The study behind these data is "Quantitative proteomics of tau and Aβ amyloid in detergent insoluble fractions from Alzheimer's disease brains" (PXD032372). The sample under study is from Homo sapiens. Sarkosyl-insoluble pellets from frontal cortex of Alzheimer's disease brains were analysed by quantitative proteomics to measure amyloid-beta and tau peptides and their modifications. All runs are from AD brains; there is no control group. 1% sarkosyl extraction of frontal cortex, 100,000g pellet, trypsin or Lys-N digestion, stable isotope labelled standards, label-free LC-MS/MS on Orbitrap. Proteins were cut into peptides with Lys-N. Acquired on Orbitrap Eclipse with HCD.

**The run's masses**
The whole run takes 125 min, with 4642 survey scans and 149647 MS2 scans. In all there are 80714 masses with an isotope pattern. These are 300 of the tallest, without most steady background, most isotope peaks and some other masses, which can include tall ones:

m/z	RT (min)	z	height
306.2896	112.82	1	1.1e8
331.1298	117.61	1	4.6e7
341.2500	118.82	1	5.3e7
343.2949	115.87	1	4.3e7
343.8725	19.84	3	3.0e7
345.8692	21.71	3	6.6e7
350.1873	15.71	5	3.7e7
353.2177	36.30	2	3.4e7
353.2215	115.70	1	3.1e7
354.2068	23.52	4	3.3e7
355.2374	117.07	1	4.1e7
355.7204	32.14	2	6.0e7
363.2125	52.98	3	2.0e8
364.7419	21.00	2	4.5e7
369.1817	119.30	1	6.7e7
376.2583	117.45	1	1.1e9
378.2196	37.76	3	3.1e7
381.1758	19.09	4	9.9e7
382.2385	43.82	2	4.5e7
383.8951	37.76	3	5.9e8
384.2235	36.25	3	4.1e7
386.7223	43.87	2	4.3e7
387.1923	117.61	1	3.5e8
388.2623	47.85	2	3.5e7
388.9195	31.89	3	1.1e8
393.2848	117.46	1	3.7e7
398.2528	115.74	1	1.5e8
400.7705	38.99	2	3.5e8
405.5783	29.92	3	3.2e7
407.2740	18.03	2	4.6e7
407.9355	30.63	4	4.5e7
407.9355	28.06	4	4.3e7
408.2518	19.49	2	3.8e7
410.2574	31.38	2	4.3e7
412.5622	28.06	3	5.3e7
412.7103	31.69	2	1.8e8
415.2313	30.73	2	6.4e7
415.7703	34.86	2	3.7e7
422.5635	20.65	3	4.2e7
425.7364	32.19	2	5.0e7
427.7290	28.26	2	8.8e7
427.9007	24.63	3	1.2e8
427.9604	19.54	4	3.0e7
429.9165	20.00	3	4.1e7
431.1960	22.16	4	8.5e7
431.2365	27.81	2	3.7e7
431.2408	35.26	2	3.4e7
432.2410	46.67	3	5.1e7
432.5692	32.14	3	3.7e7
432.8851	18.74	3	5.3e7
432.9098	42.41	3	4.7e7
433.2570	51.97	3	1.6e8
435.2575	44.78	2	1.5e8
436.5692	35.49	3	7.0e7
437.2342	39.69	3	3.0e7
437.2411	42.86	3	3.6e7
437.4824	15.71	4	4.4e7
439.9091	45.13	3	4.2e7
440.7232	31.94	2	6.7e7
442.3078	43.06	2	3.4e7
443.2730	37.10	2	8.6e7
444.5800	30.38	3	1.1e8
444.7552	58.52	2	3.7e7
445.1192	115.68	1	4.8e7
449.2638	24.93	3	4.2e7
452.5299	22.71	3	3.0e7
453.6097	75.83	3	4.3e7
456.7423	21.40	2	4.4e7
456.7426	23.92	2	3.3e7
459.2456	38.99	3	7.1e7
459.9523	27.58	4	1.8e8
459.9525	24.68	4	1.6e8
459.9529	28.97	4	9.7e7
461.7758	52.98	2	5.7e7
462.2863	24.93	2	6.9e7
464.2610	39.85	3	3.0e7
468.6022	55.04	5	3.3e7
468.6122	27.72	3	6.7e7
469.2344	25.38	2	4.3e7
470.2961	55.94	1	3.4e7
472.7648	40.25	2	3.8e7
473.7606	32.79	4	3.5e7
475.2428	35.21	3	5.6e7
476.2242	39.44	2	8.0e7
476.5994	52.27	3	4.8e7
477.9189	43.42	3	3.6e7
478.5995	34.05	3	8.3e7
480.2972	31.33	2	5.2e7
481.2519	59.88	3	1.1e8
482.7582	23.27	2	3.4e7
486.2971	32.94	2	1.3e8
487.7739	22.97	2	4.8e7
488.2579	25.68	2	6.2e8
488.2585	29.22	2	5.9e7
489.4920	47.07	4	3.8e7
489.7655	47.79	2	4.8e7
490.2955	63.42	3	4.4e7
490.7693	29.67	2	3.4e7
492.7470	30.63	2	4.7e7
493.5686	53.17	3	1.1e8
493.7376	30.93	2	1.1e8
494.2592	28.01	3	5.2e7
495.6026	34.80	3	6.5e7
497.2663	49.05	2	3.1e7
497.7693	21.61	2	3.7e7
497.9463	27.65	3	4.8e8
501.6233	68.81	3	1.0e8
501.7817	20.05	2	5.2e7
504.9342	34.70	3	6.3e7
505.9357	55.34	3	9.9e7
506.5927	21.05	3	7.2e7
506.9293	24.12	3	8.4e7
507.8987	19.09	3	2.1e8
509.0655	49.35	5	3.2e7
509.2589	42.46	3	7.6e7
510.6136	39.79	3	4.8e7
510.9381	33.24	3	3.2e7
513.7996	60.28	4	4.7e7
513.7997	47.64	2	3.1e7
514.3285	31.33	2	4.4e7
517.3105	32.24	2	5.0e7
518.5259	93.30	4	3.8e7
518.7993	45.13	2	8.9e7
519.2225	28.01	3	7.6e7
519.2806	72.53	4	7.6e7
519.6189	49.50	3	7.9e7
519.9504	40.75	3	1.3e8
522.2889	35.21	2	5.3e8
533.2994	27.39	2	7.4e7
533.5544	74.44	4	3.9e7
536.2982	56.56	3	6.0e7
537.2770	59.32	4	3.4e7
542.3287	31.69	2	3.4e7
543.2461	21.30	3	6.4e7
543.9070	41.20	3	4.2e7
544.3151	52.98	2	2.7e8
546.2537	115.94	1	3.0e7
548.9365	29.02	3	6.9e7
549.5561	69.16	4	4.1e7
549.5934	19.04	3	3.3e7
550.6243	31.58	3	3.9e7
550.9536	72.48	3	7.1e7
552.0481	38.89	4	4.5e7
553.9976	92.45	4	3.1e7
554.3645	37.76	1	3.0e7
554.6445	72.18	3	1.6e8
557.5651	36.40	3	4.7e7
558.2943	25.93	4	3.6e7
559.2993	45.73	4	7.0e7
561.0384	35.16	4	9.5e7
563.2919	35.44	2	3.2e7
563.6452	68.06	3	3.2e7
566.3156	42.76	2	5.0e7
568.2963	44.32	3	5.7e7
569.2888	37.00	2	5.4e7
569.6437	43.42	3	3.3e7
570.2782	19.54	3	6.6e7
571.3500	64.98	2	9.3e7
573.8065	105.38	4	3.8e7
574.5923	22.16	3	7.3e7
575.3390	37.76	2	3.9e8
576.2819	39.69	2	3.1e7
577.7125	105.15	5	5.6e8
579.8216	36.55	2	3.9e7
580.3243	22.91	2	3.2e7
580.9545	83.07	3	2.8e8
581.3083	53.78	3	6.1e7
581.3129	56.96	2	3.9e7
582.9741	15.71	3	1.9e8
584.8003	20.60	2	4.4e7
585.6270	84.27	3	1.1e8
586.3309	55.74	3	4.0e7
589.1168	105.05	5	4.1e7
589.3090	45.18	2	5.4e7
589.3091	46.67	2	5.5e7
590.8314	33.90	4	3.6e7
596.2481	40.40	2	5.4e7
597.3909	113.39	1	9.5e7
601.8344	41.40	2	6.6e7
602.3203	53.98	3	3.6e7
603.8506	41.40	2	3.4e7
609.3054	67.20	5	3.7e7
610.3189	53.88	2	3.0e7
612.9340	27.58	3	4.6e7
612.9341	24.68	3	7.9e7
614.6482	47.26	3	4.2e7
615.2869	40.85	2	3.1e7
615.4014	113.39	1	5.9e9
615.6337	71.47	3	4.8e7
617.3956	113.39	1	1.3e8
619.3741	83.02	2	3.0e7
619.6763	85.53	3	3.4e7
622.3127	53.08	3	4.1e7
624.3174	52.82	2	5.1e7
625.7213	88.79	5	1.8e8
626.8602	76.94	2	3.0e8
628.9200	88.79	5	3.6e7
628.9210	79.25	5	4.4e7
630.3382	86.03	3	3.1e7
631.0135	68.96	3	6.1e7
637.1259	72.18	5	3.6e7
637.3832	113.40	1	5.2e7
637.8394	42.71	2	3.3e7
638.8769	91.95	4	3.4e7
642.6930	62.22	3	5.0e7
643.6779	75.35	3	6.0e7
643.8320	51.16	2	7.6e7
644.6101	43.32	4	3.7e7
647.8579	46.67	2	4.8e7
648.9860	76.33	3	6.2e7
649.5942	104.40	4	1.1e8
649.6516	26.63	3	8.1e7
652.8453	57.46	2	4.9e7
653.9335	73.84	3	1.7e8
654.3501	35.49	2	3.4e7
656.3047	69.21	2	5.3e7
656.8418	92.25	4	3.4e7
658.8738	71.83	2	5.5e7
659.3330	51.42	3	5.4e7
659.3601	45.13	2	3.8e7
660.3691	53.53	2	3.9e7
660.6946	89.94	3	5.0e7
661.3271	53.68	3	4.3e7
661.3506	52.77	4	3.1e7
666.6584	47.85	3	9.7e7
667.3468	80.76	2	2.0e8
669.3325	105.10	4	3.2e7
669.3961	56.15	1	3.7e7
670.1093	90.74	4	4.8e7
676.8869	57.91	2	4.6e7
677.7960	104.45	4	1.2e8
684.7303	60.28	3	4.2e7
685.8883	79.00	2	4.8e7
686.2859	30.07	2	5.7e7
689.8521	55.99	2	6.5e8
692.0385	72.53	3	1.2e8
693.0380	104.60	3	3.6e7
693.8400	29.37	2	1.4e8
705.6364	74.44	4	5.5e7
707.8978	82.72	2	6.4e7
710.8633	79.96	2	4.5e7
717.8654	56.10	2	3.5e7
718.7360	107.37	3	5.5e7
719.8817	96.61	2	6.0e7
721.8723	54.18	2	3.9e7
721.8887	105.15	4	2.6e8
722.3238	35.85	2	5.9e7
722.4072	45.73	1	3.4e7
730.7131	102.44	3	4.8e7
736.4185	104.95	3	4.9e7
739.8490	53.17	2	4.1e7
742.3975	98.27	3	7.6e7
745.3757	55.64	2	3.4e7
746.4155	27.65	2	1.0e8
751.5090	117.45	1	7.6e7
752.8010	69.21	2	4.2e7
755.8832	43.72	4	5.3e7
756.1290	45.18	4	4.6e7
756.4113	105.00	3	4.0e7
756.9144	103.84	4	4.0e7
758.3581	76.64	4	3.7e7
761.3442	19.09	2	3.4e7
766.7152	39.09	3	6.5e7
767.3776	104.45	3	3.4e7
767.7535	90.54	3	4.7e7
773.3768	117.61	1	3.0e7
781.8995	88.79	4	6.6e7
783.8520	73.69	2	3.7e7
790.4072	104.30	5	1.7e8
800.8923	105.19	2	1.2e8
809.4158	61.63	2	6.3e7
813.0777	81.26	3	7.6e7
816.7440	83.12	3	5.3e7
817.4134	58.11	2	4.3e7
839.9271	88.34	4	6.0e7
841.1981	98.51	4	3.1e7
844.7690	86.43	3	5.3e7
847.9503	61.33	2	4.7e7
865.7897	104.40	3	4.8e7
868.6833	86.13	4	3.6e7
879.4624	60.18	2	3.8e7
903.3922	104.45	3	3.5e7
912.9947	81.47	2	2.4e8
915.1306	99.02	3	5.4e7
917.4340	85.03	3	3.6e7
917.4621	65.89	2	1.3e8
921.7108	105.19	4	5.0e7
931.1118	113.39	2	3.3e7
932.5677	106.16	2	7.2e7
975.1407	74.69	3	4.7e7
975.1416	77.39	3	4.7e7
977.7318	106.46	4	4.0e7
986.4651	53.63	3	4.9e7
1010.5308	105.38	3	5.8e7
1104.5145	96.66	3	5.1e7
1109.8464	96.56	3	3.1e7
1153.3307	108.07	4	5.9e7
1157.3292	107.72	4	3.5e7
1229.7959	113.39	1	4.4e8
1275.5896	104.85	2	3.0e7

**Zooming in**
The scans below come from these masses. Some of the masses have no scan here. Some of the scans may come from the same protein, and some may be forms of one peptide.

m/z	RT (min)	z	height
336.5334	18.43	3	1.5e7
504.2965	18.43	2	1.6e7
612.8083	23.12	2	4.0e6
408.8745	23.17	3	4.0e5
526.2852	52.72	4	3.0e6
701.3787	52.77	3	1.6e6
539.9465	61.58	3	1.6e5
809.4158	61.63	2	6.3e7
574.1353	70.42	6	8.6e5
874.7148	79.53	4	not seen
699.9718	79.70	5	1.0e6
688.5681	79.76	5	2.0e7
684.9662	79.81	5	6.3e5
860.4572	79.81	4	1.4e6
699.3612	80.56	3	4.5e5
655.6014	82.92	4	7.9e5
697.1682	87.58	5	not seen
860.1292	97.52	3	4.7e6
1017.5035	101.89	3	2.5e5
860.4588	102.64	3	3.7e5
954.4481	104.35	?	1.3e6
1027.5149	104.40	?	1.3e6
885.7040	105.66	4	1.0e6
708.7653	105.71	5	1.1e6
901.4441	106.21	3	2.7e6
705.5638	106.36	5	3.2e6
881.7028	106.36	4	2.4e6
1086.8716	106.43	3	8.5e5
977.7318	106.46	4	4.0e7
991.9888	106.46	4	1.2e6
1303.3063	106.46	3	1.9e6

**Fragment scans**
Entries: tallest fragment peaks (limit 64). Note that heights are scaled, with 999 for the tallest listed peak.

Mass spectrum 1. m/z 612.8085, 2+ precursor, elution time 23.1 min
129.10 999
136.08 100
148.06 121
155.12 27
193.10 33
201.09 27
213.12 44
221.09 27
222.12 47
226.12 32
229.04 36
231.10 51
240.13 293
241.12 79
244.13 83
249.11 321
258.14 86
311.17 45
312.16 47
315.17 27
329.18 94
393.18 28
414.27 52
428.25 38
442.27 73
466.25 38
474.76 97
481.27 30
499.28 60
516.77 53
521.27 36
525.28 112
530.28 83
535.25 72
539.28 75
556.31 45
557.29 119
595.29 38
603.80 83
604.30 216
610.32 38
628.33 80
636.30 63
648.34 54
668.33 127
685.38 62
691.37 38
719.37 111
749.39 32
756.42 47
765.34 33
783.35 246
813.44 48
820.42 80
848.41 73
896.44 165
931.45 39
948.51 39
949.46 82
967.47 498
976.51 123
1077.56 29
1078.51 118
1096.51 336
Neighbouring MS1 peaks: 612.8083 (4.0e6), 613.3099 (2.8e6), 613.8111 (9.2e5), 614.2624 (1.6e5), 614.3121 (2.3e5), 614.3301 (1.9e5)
Best match: KEAIDKAGYTE (high, 99%)
Peak labels: 136.08 imm(Y), 148.06 y1+, 193.10 int. GY-CO, 201.09 int. EA, 221.09 int. GY, 231.10 y2-H2O+, 240.13 b2-H2O+, 241.12 b2-NH3+, 244.13 int. DK, 249.11 y2+, 258.14 b2+, 311.17 b3-H2O+, 312.16 b3-NH3+, 315.17 int. DKA, 329.18 b3+, 393.18 int. AGYT, 414.27 a4+, 428.25 int. AIDK, 442.27 b4+, 530.28 b10-H2O++, 539.28 b10++, 557.29 b5+, 603.80 precursor-H2O++, 604.30 precursor-NH3++, 668.33 y6+, 685.38 b6+, 756.42 b7+, 765.34 y7-H2O+, 783.35 y7+, 813.44 b8+, 896.44 y8+, 948.51 a9+, 949.46 y9-H2O+, 967.47 y9+, 976.51 b9+, 1077.56 b10+, 1078.51 y10-H2O+, 1096.51 y10+

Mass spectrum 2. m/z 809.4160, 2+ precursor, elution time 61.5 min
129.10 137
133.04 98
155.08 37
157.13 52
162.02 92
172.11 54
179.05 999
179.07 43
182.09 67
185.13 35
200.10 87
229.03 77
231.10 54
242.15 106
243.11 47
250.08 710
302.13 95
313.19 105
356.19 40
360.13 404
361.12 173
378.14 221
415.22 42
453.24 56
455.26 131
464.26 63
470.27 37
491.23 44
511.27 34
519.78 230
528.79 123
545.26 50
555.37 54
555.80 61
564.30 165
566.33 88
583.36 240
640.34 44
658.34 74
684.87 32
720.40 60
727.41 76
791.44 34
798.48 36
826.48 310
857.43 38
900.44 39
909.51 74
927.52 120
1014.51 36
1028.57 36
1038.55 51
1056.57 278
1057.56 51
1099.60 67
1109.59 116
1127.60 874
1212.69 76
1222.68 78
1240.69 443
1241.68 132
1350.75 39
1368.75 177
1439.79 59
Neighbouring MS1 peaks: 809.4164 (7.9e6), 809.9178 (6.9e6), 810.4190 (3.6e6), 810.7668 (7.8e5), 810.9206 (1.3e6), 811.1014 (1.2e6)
Best match: KVNQIGSVTEAIQAC(cam) (high, 99%)
Peak labels: 133.04 imm(C(cam)), 157.13 int. AI-CO, 172.11 int. QA-CO, 179.05 y1+, 185.13 int. AI, 200.10 int. QA, 231.10 int. TE, 242.15 int. QI, 243.11 int. NQ, 250.08 y2+, 302.13 int. TEA, 313.19 int. AIQ, 356.19 int. NQI, 360.13 y3-H2O+, 361.12 y3-NH3+, 378.14 y3+, 415.22 int. TEAI, 453.24 b4-NH3+, 455.26 b9-H2O++, 464.26 b9++, 470.27 b4+, 491.23 y4+, 519.78 b10-H2O++, 528.79 b10++, 564.30 b11++, 566.33 b5-NH3+, 583.36 b5+, 720.40 b14++, 727.41 b7+, 798.48 a8+, 826.48 b8+, 909.51 b9-H2O+, 927.52 b9+, 1028.57 a10+, 1038.55 b10-H2O+, 1056.57 b10+, 1099.60 a11+, 1109.59 b11-H2O+, 1127.60 b11+, 1212.69 a12+, 1222.68 b12-H2O+, 1240.69 b12+, 1368.75 b13+, 1439.79 b14+

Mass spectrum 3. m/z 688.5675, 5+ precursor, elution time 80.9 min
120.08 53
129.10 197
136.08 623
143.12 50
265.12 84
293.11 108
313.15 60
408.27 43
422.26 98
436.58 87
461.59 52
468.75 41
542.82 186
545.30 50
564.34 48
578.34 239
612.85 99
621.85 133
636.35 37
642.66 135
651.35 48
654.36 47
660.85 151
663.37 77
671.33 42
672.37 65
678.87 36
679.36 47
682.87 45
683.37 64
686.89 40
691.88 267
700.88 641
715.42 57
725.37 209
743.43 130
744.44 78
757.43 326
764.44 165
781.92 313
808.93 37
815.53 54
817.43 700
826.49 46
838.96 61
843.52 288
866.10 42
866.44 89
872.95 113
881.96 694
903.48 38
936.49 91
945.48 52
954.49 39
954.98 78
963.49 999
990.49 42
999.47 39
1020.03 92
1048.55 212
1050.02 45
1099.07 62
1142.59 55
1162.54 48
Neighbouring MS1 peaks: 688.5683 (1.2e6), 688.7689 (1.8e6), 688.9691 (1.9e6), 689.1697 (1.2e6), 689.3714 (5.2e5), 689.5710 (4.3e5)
Best match: KGLFRAAVPSGASTGIYEALELRDGDKQRYLG (high, 99%)
Peak labels: 120.08 imm(F), 136.08 imm(Y), 265.12 int. YE-CO, 293.11 int. YE, 313.15 int. PSGA, 422.26 b8++, 468.75 y8++, 542.82 b11++, 545.30 y14+++, 578.34 b12++, 612.85 b13-H2O++, 621.85 b13++, 636.35 y5+, 642.66 y16+++, 660.85 y11++, 663.37 b14-H2O++, 672.37 b14++, 691.88 b15-H2O++, 700.88 b15++, 725.37 y12++, 744.44 b7+, 757.43 b16++, 764.44 y6+, 781.92 y13++, 808.93 y14-NH3++, 817.43 y14++, 826.49 b8-NH3+, 838.96 b17++, 843.52 b8+, 866.10 y24+++, 866.44 y24+++ M+1, 872.95 y15-H2O++, 881.96 y15++, 903.48 b18++, 936.49 y8+, 954.49 y16-H2O++, 954.98 y16-NH3++, 963.49 y16++, 1020.03 y17++, 1048.55 y18++, 1099.07 y19++

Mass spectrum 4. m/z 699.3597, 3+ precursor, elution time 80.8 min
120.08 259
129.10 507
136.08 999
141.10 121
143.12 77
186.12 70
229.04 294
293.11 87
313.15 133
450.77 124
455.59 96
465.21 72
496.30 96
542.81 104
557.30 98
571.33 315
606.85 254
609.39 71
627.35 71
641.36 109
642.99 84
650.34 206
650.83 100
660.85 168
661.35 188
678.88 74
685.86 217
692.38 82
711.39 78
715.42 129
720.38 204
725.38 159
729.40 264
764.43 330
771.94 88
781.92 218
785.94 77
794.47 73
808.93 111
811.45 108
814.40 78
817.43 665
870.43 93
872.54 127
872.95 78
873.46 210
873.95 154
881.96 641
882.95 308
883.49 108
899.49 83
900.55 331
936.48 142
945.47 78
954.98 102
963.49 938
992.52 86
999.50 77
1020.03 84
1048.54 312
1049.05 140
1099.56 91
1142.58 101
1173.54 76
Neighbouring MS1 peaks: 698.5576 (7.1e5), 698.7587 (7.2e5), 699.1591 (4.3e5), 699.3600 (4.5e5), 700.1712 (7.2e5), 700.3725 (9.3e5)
Relative to scan 3, the neutral mass is about 1342.74 Da lighter. Shared peaks include that scan's y8+, y11++, y12++, y13++, y14++, y15++, y16++ and y17++.
Best match: GIYEALELRDGDKQRYLG (fairly high, 90%)
Peak labels: 136.08 imm(Y), 143.12 a2+, 293.11 int. YE, 660.85 y11++, 661.35 y11++ M+1, 725.38 y12++, 764.43 y6+, 781.92 y13++, 808.93 y14-NH3++, 817.43 y14++, 872.95 b15++, 881.96 y15++, 936.48 y8+, 945.47 b16-H2O++, 954.98 y16-NH3++, 963.49 y16++, 1020.03 y17++, 1048.54 precursor++, 1142.58 b10-H2O+

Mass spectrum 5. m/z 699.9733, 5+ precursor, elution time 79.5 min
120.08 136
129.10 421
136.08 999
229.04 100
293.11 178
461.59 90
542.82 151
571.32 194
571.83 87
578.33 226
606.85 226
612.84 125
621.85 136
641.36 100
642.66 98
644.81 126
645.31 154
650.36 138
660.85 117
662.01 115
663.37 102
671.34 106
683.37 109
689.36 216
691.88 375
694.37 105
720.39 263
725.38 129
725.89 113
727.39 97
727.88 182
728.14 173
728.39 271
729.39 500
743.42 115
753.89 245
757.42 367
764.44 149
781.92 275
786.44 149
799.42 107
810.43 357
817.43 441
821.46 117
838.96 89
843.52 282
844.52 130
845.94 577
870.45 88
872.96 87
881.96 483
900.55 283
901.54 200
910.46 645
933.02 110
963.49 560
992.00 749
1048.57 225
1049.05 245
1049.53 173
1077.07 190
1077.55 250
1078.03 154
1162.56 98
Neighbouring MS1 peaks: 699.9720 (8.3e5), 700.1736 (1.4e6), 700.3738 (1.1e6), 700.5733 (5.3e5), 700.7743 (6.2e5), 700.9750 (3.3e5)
Best match: KGLFRAAVPSGASTGIYE(cam)ALELRDGDKQRYLG (very low, 15%) or KGLFRAAVPSGASTGIYEALE(cam)LRDGDKQRYLG (very low, 10%) or KGLFRAAVPSGASTGIYEALELRDGD(cam)KQRYLG (very low, 5%) or KGLFRAAVPSGASTGIYEALELRD(cam)GDKQRYLG (very low, 5%)
The peaks do not settle the modification site.
Peak labels (best match): 120.08 imm(F), 136.08 imm(Y), 542.82 b11++, 578.33 b12++, 612.84 b13-H2O++, 621.85 b13++, 660.85 y11++, 663.37 b14-H2O++, 691.88 b15-H2O++, 725.38 y12++, 757.42 b16++, 764.44 y6+, 781.92 y13++, 817.43 y14++, 838.96 b17++, 843.52 b8+, 910.46 y15++, 992.00 y16++

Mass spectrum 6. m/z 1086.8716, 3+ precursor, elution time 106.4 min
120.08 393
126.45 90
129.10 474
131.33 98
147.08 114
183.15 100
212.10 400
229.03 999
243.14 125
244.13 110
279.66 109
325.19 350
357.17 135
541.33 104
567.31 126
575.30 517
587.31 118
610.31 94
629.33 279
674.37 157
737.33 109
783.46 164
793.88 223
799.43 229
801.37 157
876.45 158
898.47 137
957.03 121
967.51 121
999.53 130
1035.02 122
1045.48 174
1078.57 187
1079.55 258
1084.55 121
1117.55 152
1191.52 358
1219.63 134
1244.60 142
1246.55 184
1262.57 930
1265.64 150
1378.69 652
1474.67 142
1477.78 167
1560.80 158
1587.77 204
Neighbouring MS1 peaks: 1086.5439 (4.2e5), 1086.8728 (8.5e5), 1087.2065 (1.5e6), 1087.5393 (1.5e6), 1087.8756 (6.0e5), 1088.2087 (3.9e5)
Best match: KDATNVGDEGGFAPNILENSEALELVKEAID (fairly high, 90%)
Peak labels: 120.08 imm(F), 244.13 b2+, 325.19 int. PNI, 575.30 y5+, 629.33 b6+, 674.37 y6+, 737.33 b15++, 793.88 b16++, 801.37 b8+, 1191.52 b12+, 1262.57 b13+

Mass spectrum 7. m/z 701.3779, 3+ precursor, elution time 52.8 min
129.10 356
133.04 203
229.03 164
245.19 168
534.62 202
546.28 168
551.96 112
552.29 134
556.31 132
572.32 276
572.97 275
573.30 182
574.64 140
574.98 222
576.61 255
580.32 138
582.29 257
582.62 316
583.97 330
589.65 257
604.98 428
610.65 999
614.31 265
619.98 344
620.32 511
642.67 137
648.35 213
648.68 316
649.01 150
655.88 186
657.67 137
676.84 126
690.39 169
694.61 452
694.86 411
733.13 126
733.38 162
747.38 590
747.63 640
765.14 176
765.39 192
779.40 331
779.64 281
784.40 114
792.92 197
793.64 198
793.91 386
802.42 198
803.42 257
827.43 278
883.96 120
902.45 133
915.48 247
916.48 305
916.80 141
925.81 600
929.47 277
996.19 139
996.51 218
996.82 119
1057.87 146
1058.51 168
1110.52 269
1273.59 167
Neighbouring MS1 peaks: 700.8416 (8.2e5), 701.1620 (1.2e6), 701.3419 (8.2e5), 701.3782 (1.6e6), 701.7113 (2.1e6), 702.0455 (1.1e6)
Best match: KRIERAVEEKAC(cam)NC(cam)LLL (fairly high, 90%)
Peak labels: 133.04 imm(C(cam)), 245.19 y2+, 556.31 b9++, 655.88 b11++, 779.40 y13-H2O++, 784.40 b13-NH3++, 792.92 b13++, 929.47 b15++

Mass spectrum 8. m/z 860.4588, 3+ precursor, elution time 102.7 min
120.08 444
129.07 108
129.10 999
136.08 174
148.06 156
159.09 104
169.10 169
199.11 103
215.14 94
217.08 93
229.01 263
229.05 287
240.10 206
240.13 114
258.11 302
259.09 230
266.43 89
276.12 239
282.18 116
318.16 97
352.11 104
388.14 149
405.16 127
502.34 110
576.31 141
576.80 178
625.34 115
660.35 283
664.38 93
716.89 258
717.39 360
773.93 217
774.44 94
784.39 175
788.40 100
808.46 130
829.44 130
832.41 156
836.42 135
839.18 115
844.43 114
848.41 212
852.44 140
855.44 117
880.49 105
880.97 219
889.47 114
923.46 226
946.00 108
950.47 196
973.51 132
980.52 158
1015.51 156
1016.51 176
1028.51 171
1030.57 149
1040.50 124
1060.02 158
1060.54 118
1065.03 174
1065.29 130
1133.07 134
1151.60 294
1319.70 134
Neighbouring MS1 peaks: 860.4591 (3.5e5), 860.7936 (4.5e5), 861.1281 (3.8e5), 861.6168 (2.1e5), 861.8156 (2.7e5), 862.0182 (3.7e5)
Best match: KAVDHIN(deam)STIAPALISSGLSVVEQE (medium, 80%)
Peak labels: 148.06 y1+, 199.11 b4-NH3++, 258.11 y2-H2O+, 259.09 y2-NH3+, 276.12 y2+, 282.18 b3-NH3+, 388.14 y3-NH3+, 405.16 y3+, 576.31 b11++, 660.35 b13++, 664.38 b6+, 716.89 b14++, 717.39 b14++ M+1, 980.52 b20-NH3++, 1151.60 b11+, 1319.70 b13+

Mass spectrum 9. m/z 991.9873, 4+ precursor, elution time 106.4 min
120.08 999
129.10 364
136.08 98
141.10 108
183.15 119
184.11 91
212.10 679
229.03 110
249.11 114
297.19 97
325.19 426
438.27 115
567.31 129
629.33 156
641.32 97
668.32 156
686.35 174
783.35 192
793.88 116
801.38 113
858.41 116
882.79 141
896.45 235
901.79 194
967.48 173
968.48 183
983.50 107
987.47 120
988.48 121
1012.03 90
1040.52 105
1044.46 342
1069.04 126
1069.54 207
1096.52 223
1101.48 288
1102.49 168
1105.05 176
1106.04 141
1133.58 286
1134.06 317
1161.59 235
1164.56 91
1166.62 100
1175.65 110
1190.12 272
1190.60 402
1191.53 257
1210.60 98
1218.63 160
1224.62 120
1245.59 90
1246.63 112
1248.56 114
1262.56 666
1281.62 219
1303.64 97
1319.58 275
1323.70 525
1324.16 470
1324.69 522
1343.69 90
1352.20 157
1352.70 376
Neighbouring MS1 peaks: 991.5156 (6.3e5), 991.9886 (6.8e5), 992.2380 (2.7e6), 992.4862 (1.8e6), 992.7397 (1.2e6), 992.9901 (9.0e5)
Best match: KDATNVGDEGGFAPNILENSE(cam)ALELVKEAIDKAGYTE (very low, 25%) or KDATNVGDEGGFAPNILENSEALE(cam)LVKEAIDKAGYTE (very low, 25%) or KDATNVGDEGGFAPNILENSEALELVK(cam)EAIDKAGYTE (very low, 15%) or KDATNVGDEGGFAPNILE(cam)NSEALELVKEAIDKAGYTE (very low, 5%)
The peaks do not settle the modification site.
Peak labels (best match): 120.08 imm(F), 136.08 imm(Y), 184.11 int. PN-CO, 212.10 int. PN, 249.11 y2+, 325.19 int. PNI, 629.33 b6+, 668.32 y6+, 686.35 b7+, 783.35 y7+, 793.88 b16++, 801.38 b8+, 896.45 y8+, 901.79 y24+++, 967.48 y9+, 987.47 precursor-H2O++++, 1012.03 y18++, 1044.46 b11+, 1069.04 y19++, 1069.54 y19++ M+1, 1096.52 y10+, 1133.58 y20++, 1190.12 y21++, 1191.53 b12+, 1224.62 y11+, 1246.63 y22++, 1262.56 b13+, 1303.64 y23++, 1323.70 y12+, 1343.69 y24-NH3++, 1352.20 y24++, 1352.70 y24++ M+1

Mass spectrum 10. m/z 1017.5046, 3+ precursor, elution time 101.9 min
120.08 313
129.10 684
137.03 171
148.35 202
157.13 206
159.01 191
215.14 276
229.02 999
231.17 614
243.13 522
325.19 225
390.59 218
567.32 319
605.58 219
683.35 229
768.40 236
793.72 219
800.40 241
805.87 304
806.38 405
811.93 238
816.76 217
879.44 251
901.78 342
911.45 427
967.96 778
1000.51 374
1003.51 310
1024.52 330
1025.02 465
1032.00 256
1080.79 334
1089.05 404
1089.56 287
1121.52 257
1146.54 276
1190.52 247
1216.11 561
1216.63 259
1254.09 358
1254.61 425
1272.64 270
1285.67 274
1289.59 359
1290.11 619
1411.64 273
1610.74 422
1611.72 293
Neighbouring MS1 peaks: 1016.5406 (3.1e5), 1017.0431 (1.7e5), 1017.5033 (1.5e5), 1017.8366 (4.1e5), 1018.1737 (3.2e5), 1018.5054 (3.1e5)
Best match: KYGKDATNVGDEGGFAPNILENSEALELV (fairly high, 90%)
Peak labels: 120.08 imm(F), 231.17 y2+, 325.19 int. PNI, 805.87 b16++, 806.38 b16++ M+1, 967.96 b19++, 1003.51 y9+, 1024.52 b20++, 1025.02 b20++ M+1, 1089.05 b21++, 1254.09 b24++, 1289.59 b25++, 1610.74 b16+

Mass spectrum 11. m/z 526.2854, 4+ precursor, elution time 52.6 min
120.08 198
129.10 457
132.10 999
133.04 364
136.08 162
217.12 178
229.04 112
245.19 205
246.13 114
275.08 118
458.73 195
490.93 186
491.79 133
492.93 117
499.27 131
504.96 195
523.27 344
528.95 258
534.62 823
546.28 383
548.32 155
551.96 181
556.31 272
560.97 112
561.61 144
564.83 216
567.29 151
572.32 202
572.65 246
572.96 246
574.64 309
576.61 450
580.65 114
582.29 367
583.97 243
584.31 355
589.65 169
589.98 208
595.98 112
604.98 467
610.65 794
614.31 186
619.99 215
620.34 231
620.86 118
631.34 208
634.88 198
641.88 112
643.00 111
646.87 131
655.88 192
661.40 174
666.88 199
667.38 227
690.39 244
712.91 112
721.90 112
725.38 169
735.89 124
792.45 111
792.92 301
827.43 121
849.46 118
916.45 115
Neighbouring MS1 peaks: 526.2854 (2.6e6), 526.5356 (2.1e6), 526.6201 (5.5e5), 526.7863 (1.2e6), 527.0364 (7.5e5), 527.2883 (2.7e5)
Same neutral mass as scan 7, at another charge and at about the same time. The peaks in common include that scan's b9++, b11++, b13++ and y2+.
Best match: KRIERAVEEKAC(cam)NC(cam)LLL (high, 99%)
Peak labels: 132.10 y1+, 133.04 imm(C(cam)), 245.19 y2+, 490.93 b12+++, 491.79 b8++, 528.95 b13+++, 556.31 b9++, 582.29 b14+++, 619.99 b15+++, 646.87 b11-H2O++, 655.88 b11++, 735.89 b12++, 792.92 b13++

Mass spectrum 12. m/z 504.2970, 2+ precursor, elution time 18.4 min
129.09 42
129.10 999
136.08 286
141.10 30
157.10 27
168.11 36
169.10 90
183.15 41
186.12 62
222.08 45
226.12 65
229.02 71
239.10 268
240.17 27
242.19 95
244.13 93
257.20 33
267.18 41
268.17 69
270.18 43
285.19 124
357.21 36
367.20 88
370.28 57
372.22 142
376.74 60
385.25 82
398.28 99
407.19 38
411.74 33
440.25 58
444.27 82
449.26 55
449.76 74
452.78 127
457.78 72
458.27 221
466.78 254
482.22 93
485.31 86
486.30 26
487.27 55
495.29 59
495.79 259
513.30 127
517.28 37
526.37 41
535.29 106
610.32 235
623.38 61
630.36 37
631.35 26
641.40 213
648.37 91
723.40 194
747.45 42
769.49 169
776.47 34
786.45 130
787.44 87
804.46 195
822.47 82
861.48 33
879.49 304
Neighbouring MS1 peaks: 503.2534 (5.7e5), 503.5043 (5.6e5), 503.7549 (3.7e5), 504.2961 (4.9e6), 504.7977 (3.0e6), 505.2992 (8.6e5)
Best match: KGVIKDKYG (high, 99%)
Peak labels: 129.10 int. GV-CO, 136.08 imm(Y), 157.10 int. GV, 168.11 b2-H2O+, 169.10 b2-NH3+, 186.12 b2+, 239.10 y2+, 242.19 int. IK, 244.13 int. KD, 257.20 a3+, 267.18 b3-H2O+, 268.17 b3-NH3+, 270.18 int. GVI, 285.19 b3+, 357.21 int. IKD, 367.20 y3+, 370.28 a4+, 372.22 int. KDK, 376.74 b7-NH3++, 385.25 b7++, 398.28 b4+, 407.19 int. DKY, 411.74 y7++, 440.25 y8++, 457.78 b8-H2O++, 458.27 b8-NH3++, 466.78 b8++, 482.22 y4+, 485.31 int. IKDK, 495.29 precursor-H2O++, 495.79 precursor-NH3++, 526.37 b5+, 535.29 int. KDKY, 610.32 y5+, 623.38 b6-H2O+, 641.40 b6+, 723.40 y6+, 769.49 b7+, 804.46 y7-H2O+, 822.47 y7+, 861.48 y8-H2O+, 879.49 y8+

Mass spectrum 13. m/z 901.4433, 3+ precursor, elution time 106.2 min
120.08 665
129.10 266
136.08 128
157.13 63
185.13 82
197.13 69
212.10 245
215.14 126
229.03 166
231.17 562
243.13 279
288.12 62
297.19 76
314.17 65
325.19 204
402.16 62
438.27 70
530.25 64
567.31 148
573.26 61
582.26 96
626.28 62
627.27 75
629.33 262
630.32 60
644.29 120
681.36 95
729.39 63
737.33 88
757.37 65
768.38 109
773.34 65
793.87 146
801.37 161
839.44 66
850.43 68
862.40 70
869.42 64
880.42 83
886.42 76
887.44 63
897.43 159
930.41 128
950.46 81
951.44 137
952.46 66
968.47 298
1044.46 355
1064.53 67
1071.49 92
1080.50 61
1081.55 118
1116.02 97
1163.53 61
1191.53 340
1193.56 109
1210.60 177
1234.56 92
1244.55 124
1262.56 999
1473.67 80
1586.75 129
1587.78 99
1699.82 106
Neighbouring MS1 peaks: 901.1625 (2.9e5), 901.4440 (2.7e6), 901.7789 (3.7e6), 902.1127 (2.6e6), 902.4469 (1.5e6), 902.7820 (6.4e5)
Against scan 10, this peptide measures about 348.18 Da lighter. The peaks in common include that scan's y2+. Moved by the same mass, divided by the ion's charge: scan 10's b16+ to 1262.56 (b13+ here), b19++ to 793.87 (b16++ here), b20++ to 850.43 (b17++ here).
Best match: KDATNVGDEGGFAPNILENSEALELV (fairly high, 90%)
Peak labels: 120.08 imm(F), 157.13 int. AL-CO, 185.13 int. AL, 212.10 int. PN, 215.14 int. LE-CO, 231.17 y2+, 243.13 int. LE, 288.12 int. DAT, 314.17 int. EAL, 325.19 int. PNI, 402.16 int. DATN, 438.27 int. PNIL, 530.25 b5+, 567.31 int. PNILE, 629.33 b6+, 737.33 b15++, 793.87 b16++, 801.37 b8+, 850.43 b17++, 930.41 b9+, 1044.46 b11+, 1071.49 b21-NH3++, 1163.53 b23-NH3++, 1191.53 b12+, 1234.56 a13+, 1244.55 b13-H2O+, 1262.56 b13+, 1473.67 b15+, 1586.75 b16+, 1699.82 b17+

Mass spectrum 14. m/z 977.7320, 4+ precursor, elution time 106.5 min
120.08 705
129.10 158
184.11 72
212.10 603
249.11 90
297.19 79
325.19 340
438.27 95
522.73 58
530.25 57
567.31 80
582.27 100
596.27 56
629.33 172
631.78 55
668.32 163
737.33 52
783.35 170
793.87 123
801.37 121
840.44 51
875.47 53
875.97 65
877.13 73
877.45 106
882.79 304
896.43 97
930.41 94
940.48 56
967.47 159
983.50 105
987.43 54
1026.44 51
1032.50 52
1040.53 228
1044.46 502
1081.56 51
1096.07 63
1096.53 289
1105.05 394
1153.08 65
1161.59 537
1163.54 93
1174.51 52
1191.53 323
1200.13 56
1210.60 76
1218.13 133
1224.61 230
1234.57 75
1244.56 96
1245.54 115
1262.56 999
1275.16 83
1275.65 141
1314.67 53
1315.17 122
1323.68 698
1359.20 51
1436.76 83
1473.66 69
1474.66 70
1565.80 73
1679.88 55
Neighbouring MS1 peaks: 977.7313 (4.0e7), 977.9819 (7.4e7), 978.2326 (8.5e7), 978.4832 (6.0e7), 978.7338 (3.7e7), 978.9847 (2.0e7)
Compared with scan 6, this peptide measures about 649.31 Da heavier. Shared peaks include scan 6's b6+, b8+, b12+, b13+, b15++ and b16++. Moved by the same mass: scan 6's y5+ to 1224.61 (y11+ here), y6+ to 1323.68 (y12+ here).
Best match: KDATNVGDEGGFAPNILENSEALELVKEAIDKAGYTE (high, 99%)
Peak labels: 120.08 imm(F), 184.11 int. PN-CO, 212.10 int. PN, 249.11 y2+, 325.19 int. PNI, 438.27 int. PNIL, 522.73 b11++, 530.25 b5+, 567.31 int. PNILE, 596.27 b12++, 629.33 b6+, 631.78 b13++, 668.32 y6+, 737.33 b15++, 783.35 y7+, 793.87 b16++, 801.37 b8+, 875.47 y16++, 875.97 y16++ M+1, 882.79 y24+++, 896.43 y8+, 930.41 b9+, 967.47 y9+, 983.50 y18++, 987.43 b10+, 1040.53 y19++, 1044.46 b11+, 1105.05 y20++, 1153.08 y21-NH3++, 1161.59 y21++, 1163.54 b23-NH3++, 1174.51 b12-NH3+, 1191.53 b12+, 1218.13 y22++, 1224.61 y11+, 1234.57 a13+, 1244.56 b13-H2O+, 1245.54 b13-NH3+, 1262.56 b13+, 1275.16 y23++, 1314.67 y24-H2O++, 1315.17 y24-NH3++, 1323.68 y12+, 1359.20 y25++, 1436.76 y13+, 1473.66 b15+, 1474.66 b15+ M+1, 1565.80 y14+

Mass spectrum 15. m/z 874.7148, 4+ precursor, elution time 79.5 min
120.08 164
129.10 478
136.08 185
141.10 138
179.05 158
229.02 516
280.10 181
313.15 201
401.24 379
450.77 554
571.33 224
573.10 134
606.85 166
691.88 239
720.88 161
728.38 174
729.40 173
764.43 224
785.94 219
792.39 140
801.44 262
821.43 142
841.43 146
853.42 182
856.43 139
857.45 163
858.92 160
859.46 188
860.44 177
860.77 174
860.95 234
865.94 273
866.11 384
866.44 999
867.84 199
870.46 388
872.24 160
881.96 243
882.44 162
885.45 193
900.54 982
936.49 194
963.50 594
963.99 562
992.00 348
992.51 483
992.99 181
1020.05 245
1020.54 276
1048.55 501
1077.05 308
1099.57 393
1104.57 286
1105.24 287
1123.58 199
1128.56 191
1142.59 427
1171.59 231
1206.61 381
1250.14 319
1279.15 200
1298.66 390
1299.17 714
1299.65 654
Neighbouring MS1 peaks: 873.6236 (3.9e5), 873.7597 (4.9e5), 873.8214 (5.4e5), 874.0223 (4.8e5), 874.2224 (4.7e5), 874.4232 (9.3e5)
Best match: no confident match

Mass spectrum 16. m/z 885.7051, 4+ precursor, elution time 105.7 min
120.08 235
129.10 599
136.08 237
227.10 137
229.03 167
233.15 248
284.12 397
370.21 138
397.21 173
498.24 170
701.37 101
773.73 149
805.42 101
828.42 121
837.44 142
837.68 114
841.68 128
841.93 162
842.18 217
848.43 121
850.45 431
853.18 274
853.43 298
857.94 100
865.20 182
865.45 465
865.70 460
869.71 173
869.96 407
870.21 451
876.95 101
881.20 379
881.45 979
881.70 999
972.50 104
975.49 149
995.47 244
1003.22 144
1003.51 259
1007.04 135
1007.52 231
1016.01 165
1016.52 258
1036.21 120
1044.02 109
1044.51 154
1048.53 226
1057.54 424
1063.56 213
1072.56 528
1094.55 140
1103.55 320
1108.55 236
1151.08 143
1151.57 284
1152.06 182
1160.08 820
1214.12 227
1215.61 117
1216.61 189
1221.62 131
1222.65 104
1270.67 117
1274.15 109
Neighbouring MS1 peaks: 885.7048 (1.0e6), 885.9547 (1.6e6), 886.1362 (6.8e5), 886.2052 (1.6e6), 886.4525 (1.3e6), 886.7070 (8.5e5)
Best match: KLAMQEFM(ox)ILPVGAESFRDAMRLGAEVYHTL (fairly high, 90%)
Peak labels: 120.08 imm(F), 136.08 imm(Y), 233.15 y2+, 370.21 y3+, 498.24 b8++, 701.37 b6+, 773.73 y21+++, 848.43 b7+, 869.71 precursor-CH4SO++++, 869.96 precursor-CH4SO++++ M+1, 870.21 precursor-CH4SO++++ M+2, 881.20 precursor-H2O++++, 881.45 b16++, 995.47 b8+, 1057.54 b28+++, 1108.55 b9+, 1151.08 y21-H2O++, 1151.57 y21-NH3++, 1160.08 y21++, 1216.61 y22++, 1221.62 b10+

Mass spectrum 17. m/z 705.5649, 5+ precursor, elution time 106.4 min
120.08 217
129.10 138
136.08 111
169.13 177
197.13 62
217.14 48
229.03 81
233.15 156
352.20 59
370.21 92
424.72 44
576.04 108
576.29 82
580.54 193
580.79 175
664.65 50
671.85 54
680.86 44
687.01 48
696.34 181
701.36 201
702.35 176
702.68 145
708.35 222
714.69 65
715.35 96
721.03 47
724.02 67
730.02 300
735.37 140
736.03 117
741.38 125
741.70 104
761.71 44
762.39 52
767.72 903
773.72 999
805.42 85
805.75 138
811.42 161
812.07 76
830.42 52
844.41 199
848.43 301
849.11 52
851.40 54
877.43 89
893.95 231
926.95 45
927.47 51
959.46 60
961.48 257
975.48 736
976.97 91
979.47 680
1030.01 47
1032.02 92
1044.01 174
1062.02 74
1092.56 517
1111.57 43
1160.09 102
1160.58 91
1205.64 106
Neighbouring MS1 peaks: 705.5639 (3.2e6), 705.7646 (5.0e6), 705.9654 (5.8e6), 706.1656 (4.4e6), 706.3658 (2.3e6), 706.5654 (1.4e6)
Compared with scan 16, the neutral mass is about 16.00 Da lighter. Shared peaks include scan 16's b6+, b7+, y2+, y3+ and y21+++. Shifted by that mass: that scan's b8+ to 979.47, b9+ to 1092.56, b10+ to 1205.64.
Best match: KLAMQEFMILPVGAESFRDAMRLGAEVYHTL (fairly high, 90%)
Peak labels: 120.08 imm(F), 136.08 imm(Y), 169.13 int. PV-CO, 197.13 int. PV, 233.15 y2+, 352.20 y3-H2O+, 370.21 y3+, 424.72 b7++, 671.85 y12-H2O++, 680.86 y12++, 701.36 b6+, 708.35 y19+++, 741.38 y20+++, 773.72 y21+++, 811.42 y22+++, 830.42 b7-H2O+, 848.43 b7+, 849.11 y23+++, 979.47 b8+, 1062.02 y19++, 1092.56 b9+, 1205.64 b10+

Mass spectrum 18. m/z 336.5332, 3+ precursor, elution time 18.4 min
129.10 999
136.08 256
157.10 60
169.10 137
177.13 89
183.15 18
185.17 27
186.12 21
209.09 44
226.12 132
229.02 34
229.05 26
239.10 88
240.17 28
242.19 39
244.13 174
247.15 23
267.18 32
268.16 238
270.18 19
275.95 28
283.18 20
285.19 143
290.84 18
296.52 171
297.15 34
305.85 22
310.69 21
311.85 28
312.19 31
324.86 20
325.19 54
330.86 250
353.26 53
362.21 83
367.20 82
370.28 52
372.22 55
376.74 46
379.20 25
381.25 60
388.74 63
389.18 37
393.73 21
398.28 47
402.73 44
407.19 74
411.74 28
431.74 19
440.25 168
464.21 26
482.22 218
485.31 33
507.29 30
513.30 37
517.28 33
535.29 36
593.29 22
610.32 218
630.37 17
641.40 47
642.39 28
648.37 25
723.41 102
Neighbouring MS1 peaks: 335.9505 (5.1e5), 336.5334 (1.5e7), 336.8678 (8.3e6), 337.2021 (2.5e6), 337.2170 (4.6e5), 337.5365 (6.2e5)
Same neutral mass as scan 12, at another charge and at about the same time. Recurring here: that scan's b6+, y2+, y3+, y4+, y5+, y6+, y7++ and y8++.
Best match: KGVIKDKYG (high, 99%)
Peak labels: 129.10 int. GV-CO, 136.08 imm(Y), 157.10 int. GV, 169.10 b2-NH3+, 186.12 b2+, 239.10 y2+, 242.19 int. IK, 244.13 int. KD, 267.18 b3-H2O+, 268.16 b3-NH3+, 270.18 int. GVI, 285.19 b3+, 297.15 y5-NH3++, 330.86 precursor-NH3+++, 362.21 y6++, 367.20 y3+, 370.28 a4+, 372.22 int. KDK, 376.74 b7-NH3++, 381.25 b4-NH3+, 398.28 b4+, 402.73 y7-H2O++, 407.19 int. DKY, 411.74 y7++, 431.74 y8-NH3++, 440.25 y8++, 464.21 y4-H2O+, 482.22 y4+, 485.31 int. IKDK, 535.29 int. KDKY, 593.29 y5-NH3+, 610.32 y5+, 641.40 b6+, 723.41 y6+

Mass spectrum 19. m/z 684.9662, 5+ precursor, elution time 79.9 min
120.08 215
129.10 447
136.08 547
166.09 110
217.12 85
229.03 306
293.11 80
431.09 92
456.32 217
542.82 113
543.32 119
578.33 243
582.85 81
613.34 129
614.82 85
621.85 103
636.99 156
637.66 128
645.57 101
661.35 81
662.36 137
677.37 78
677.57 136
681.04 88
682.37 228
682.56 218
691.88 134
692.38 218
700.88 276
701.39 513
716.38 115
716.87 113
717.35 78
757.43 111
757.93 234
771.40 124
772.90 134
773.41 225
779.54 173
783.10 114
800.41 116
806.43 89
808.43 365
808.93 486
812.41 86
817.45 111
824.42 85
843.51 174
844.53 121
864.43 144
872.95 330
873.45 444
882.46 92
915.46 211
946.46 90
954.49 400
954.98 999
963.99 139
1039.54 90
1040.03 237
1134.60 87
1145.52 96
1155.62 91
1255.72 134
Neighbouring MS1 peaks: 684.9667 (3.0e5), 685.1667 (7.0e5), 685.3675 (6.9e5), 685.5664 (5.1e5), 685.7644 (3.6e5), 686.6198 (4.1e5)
Best match: KGLFRAAVPSGASTGIYEALE(-h2o)LRDGDKQRYLG (very low, 20%) or KGLFRAAVPSGASTGIYEALELRD(-h2o)GDKQRYLG (very low, 5%) or KGLFRAAVPSGASTGIYEALELRDGD(-h2o)KQRYLG (very low, 5%)
The peaks do not settle the modification site.
Peak labels (best match): 120.08 imm(F), 136.08 imm(Y), 542.82 b11++, 543.32 b11++ M+1, 578.33 b12++, 613.34 b13-NH3++, 621.85 b13++, 691.88 b15-H2O++, 692.38 b15-NH3++, 700.88 b15++, 716.38 y12++, 757.43 b16++, 772.90 y13++, 773.41 y13++ M+1, 808.43 y14++, 808.93 y14++ M+1, 843.51 b8+, 864.43 y15-NH3++, 872.95 y15++, 873.45 y15++ M+1, 954.49 y16++, 1039.54 y18++

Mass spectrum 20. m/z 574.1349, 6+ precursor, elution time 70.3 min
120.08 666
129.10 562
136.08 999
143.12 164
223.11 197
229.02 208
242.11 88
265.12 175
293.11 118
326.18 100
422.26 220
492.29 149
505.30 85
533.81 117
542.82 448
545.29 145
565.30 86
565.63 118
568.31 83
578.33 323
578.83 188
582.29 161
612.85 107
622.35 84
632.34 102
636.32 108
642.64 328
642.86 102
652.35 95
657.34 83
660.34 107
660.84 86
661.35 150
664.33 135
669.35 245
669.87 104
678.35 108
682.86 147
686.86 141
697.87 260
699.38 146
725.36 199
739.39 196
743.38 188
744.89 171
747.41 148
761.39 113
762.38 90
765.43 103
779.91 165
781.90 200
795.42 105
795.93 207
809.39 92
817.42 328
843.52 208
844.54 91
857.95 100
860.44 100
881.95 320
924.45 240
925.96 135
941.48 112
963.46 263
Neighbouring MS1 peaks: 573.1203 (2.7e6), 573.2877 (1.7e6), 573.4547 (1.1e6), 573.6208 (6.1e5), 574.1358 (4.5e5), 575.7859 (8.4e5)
Compared with scan 3, this peptide measures about 0.96 Da heavier. Recurring here: scan 3's b8+, b8++, b11++ and b12++. Shifted by that mass, divided by the ion's charge: scan 3's y11++ to 661.35.
Best match: KGLFRAAVPSGASTGIYEALELRDGDKQ(deam)RYLG (low, 50%)
Peak labels: 120.08 imm(F), 136.08 imm(Y), 242.11 int. PSG, 422.26 b8++, 505.30 b10-H2O++, 533.81 b11-H2O++, 542.82 b11++, 578.33 b12++, 612.85 b13-H2O++, 652.35 y11-H2O++, 661.35 y11++, 762.38 y20+++, 765.43 y6+, 843.52 b8+

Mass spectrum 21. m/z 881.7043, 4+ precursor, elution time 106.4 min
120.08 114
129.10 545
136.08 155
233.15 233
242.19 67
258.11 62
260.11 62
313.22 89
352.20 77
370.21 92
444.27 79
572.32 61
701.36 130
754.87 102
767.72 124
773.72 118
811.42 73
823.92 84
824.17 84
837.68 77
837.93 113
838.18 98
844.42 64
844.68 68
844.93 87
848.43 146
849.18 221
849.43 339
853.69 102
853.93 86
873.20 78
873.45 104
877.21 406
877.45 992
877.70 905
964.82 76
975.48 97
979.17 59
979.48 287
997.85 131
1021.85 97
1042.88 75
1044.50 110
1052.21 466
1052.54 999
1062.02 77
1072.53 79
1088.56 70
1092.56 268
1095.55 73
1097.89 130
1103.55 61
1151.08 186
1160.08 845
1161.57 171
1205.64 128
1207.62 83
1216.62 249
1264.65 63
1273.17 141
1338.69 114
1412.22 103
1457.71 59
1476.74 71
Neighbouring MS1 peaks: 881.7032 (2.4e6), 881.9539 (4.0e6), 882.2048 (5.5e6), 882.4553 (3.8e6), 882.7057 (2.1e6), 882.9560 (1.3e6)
Same neutral mass as scan 17, at another charge and at about the same time. The peaks in common include that scan's b8+, b9+, b10+, y2+, y3+, y19++, y21+++ and y22+++.
Best match: KLAMQEFMILPVGAESFRDAMRLGAEVYHTL (high, 99%)
Peak labels: 120.08 imm(F), 136.08 imm(Y), 233.15 y2+, 242.19 b2+, 258.11 int. QE, 260.11 int. MQ, 313.22 b3+, 352.20 y3-H2O+, 370.21 y3+, 444.27 b4+, 572.32 b5+, 701.36 b6+, 773.72 y21+++, 811.42 y22+++, 848.43 b7+, 873.45 b16++, 877.21 precursor-H2O++++, 877.45 precursor-NH3++++, 877.70 precursor-NH3++++ M+1, 964.82 b26+++, 979.48 b8+, 997.85 b27+++, 1052.21 b28+++, 1052.54 b28+++ M+1, 1062.02 y19++, 1092.56 b9+, 1097.89 b29+++, 1151.08 y21-H2O++, 1160.08 y21++, 1205.64 b10+, 1207.62 y22-H2O++, 1216.62 y22++, 1264.65 y23-NH3++, 1273.17 y23++, 1338.69 y24++, 1412.22 y25++, 1457.71 y13-H2O+, 1476.74 y26++

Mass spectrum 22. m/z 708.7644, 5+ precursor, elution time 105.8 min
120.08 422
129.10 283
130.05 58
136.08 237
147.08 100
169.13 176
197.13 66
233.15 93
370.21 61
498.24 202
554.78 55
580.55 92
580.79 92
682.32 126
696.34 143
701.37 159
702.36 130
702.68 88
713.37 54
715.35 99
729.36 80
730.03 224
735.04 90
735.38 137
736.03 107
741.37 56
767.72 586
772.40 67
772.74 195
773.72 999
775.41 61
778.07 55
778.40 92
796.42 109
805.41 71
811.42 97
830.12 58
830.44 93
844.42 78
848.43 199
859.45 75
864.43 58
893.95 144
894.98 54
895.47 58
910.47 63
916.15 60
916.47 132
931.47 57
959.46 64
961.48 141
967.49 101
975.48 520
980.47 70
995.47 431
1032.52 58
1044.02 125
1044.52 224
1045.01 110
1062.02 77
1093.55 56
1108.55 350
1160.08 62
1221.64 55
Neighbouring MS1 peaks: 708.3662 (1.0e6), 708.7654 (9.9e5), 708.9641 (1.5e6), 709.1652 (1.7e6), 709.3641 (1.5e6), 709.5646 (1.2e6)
The same neutral mass as scan 16, at another charge and at about the same time. The peaks in common include that scan's b8+, b8++, b9+, b10+, y2+, y3+, y21++ and y21+++.
Best match: KLAMQEFM(ox)ILPVGAESFRDAMRLGAEVYHTL (fairly high, 85%)
Peak labels: 120.08 imm(F), 136.08 imm(Y), 233.15 y2+, 370.21 y3+, 498.24 b8++, 554.78 b9++, 701.37 b6+, 729.36 y13-H2O++, 741.37 y20+++, 773.72 y21+++, 811.42 y22+++, 848.43 b7+, 931.47 b8-CH4SO+, 995.47 b8+, 1062.02 y19++, 1108.55 b9+, 1160.08 y21++, 1221.64 b10+

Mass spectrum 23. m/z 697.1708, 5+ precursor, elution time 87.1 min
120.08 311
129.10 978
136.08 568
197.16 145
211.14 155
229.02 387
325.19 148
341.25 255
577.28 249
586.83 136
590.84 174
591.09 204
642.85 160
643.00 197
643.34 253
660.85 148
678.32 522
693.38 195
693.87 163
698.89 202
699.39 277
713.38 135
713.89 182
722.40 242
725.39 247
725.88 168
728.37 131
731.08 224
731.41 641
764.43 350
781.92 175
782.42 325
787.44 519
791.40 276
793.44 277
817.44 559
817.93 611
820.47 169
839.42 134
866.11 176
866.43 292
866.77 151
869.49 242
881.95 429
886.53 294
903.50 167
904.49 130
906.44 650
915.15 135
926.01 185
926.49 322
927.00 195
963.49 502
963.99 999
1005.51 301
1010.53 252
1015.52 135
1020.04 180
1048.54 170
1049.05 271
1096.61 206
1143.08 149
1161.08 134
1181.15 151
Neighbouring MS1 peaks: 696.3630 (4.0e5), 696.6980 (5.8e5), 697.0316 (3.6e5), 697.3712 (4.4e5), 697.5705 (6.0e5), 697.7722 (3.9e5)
Best match: none found

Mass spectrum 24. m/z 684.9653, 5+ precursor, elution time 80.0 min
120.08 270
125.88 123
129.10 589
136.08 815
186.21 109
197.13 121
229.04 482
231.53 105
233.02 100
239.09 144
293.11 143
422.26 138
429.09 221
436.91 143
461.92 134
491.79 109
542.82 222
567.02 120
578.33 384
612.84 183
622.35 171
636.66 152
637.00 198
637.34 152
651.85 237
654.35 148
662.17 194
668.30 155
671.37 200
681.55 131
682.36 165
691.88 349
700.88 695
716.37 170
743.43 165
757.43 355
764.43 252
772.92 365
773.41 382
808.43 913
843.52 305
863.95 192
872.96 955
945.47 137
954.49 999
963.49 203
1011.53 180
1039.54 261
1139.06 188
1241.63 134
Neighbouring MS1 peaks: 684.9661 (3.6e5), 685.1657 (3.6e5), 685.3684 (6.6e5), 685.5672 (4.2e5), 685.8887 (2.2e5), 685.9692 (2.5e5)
Best match: KGLFRAAVPSGASTGIYEALE(-h2o)LRDGDKQRYLG (very low, 15%) or KGLFRAAVPSGASTGIYEALELRD(-h2o)GDKQRYLG (very low, 10%) or KGLFRAAVPSGASTGIYEALELRDGD(-h2o)KQRYLG (very low, 10%)
The peaks do not settle the modification site.
Peak labels (best match): 120.08 imm(F), 136.08 imm(Y), 197.13 int. VP, 293.11 int. YE, 422.26 b8++, 542.82 b11++, 578.33 b12++, 612.84 b13-H2O++, 636.66 y16+++, 637.00 y16+++ M+1, 651.85 y11-H2O++, 681.55 precursor-NH3^5, 691.88 b15-H2O++, 700.88 b15++, 716.37 y12++, 757.43 b16++, 764.43 y6+, 772.92 y13++, 773.41 y13++ M+1, 808.43 y14++, 843.52 b8+, 863.95 y15-H2O++, 872.96 y15++, 945.47 y16-H2O++, 954.49 y16++, 1039.54 y18++

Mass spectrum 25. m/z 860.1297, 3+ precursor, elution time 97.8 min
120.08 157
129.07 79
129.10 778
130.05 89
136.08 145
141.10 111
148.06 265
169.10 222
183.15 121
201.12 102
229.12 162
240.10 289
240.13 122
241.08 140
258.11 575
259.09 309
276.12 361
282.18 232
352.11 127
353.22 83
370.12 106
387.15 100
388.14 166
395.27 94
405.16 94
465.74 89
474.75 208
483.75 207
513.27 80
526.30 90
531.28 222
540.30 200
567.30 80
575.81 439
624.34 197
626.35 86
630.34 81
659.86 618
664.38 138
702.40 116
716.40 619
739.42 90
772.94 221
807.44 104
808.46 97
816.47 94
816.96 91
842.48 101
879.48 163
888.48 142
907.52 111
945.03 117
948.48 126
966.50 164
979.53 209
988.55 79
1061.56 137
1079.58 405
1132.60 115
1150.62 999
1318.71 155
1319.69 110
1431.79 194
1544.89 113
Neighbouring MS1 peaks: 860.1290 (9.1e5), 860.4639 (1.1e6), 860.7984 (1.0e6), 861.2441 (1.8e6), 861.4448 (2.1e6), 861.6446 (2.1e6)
Best match: KAVDHINSTIAPALISSGLSVVEQE (high, 99%)
Peak labels: 130.05 y1-H2O+, 141.10 b3-H2O++, 148.06 y1+, 169.10 int. AP, 201.12 int. IS, 229.12 int. VE, 240.13 int. APA, 258.11 y2-H2O+, 259.09 y2-NH3+, 276.12 y2+, 282.18 b3-NH3+, 353.22 int. IAPA, 387.15 y3-H2O+, 388.14 y3-NH3+, 395.27 int. PALI, 405.16 y3+, 474.75 b9-H2O++, 483.75 b9++, 531.28 b10-H2O++, 540.30 b10++, 567.30 b11-NH3++, 575.81 b11++, 624.34 b12++, 659.86 b13++, 664.38 b6+, 716.40 b14++, 772.94 b15++, 879.48 b18-H2O++, 888.48 b18++, 945.03 b19++, 948.48 b9-H2O+, 966.50 b9+, 979.53 b20-H2O++, 988.55 b20++, 1061.56 b10-H2O+, 1079.58 b10+, 1132.60 b11-H2O+, 1150.62 b11+, 1318.71 b13+, 1431.79 b14+, 1544.89 b15+

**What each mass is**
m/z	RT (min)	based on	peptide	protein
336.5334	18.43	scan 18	KGVIKDKYG	ENO2
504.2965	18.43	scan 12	KGVIKDKYG	ENO2
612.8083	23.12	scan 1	KEAIDKAGYTE	ENO2
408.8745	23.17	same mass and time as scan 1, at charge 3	KEAIDKAGYTE	ENO2
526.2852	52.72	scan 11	KRIERAVEEKAC(cam)NC(cam)LLL	ENO2
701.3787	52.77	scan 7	KRIERAVEEKAC(cam)NC(cam)LLL	ENO2
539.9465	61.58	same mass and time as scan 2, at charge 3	KVNQIGSVTEAIQAC(cam)	ENO2
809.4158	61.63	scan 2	KVNQIGSVTEAIQAC(cam)	ENO2
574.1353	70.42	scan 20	KGLFRAAVPSGASTGIYEALELRDGDKQ(deam)RYLG (uncertain)	ENO2, if the peptide is right
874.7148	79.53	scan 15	unknown	-
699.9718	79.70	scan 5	KGLFRAAVPSGASTGIYE(cam)ALELRDGDKQRYLG (only a guess)	ENO2, if the peptide is right
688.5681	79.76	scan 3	KGLFRAAVPSGASTGIYEALELRDGDKQRYLG	ENO2
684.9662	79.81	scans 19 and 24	KGLFRAAVPSGASTGIYEALE(-h2o)LRDGDKQRYLG (only a guess)	ENO2, if the peptide is right
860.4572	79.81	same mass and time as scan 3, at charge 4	KGLFRAAVPSGASTGIYEALELRDGDKQRYLG	ENO2
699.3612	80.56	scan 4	GIYEALELRDGDKQRYLG	ENO2
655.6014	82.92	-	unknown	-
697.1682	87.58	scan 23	unknown	-
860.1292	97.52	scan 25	KAVDHINSTIAPALISSGLSVVEQE	ENO2
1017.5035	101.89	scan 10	KYGKDATNVGDEGGFAPNILENSEALELV	ENO2
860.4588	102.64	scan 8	KAVDHIN(deam)STIAPALISSGLSVVEQE (uncertain)	ENO2, if the peptide is right
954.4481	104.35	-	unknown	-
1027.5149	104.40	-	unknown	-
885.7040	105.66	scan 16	KLAMQEFM(ox)ILPVGAESFRDAMRLGAEVYHTL	ENO2
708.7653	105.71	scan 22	KLAMQEFM(ox)ILPVGAESFRDAMRLGAEVYHTL	ENO2
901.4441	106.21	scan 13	KDATNVGDEGGFAPNILENSEALELV	ENO2
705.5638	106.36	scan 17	KLAMQEFMILPVGAESFRDAMRLGAEVYHTL	ENO2
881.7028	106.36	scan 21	KLAMQEFMILPVGAESFRDAMRLGAEVYHTL	ENO2
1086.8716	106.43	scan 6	KDATNVGDEGGFAPNILENSEALELVKEAID	ENO2
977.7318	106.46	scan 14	KDATNVGDEGGFAPNILENSEALELVKEAIDKAGYTE	ENO2
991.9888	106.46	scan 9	KDATNVGDEGGFAPNILENSE(cam)ALELVKEAIDKAGYTE (only a guess)	ENO2, if the peptide is right
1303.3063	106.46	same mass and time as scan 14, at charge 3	KDATNVGDEGGFAPNILENSEALELVKEAIDKAGYTE	ENO2

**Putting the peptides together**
- Scans 1, 2, 3, 4, 6, 7, 10, 11, 12, 13, 14, 16, 17, 18, 21, 22 and 25: 12 peptides of Gamma-enolase (ENO2, P09104). These scans cover residues 28-59, 64-88, 162-238 and 326-357 of its 434 residues. Scans 5, 8, 9, 19, 20 and 24 may belong here too.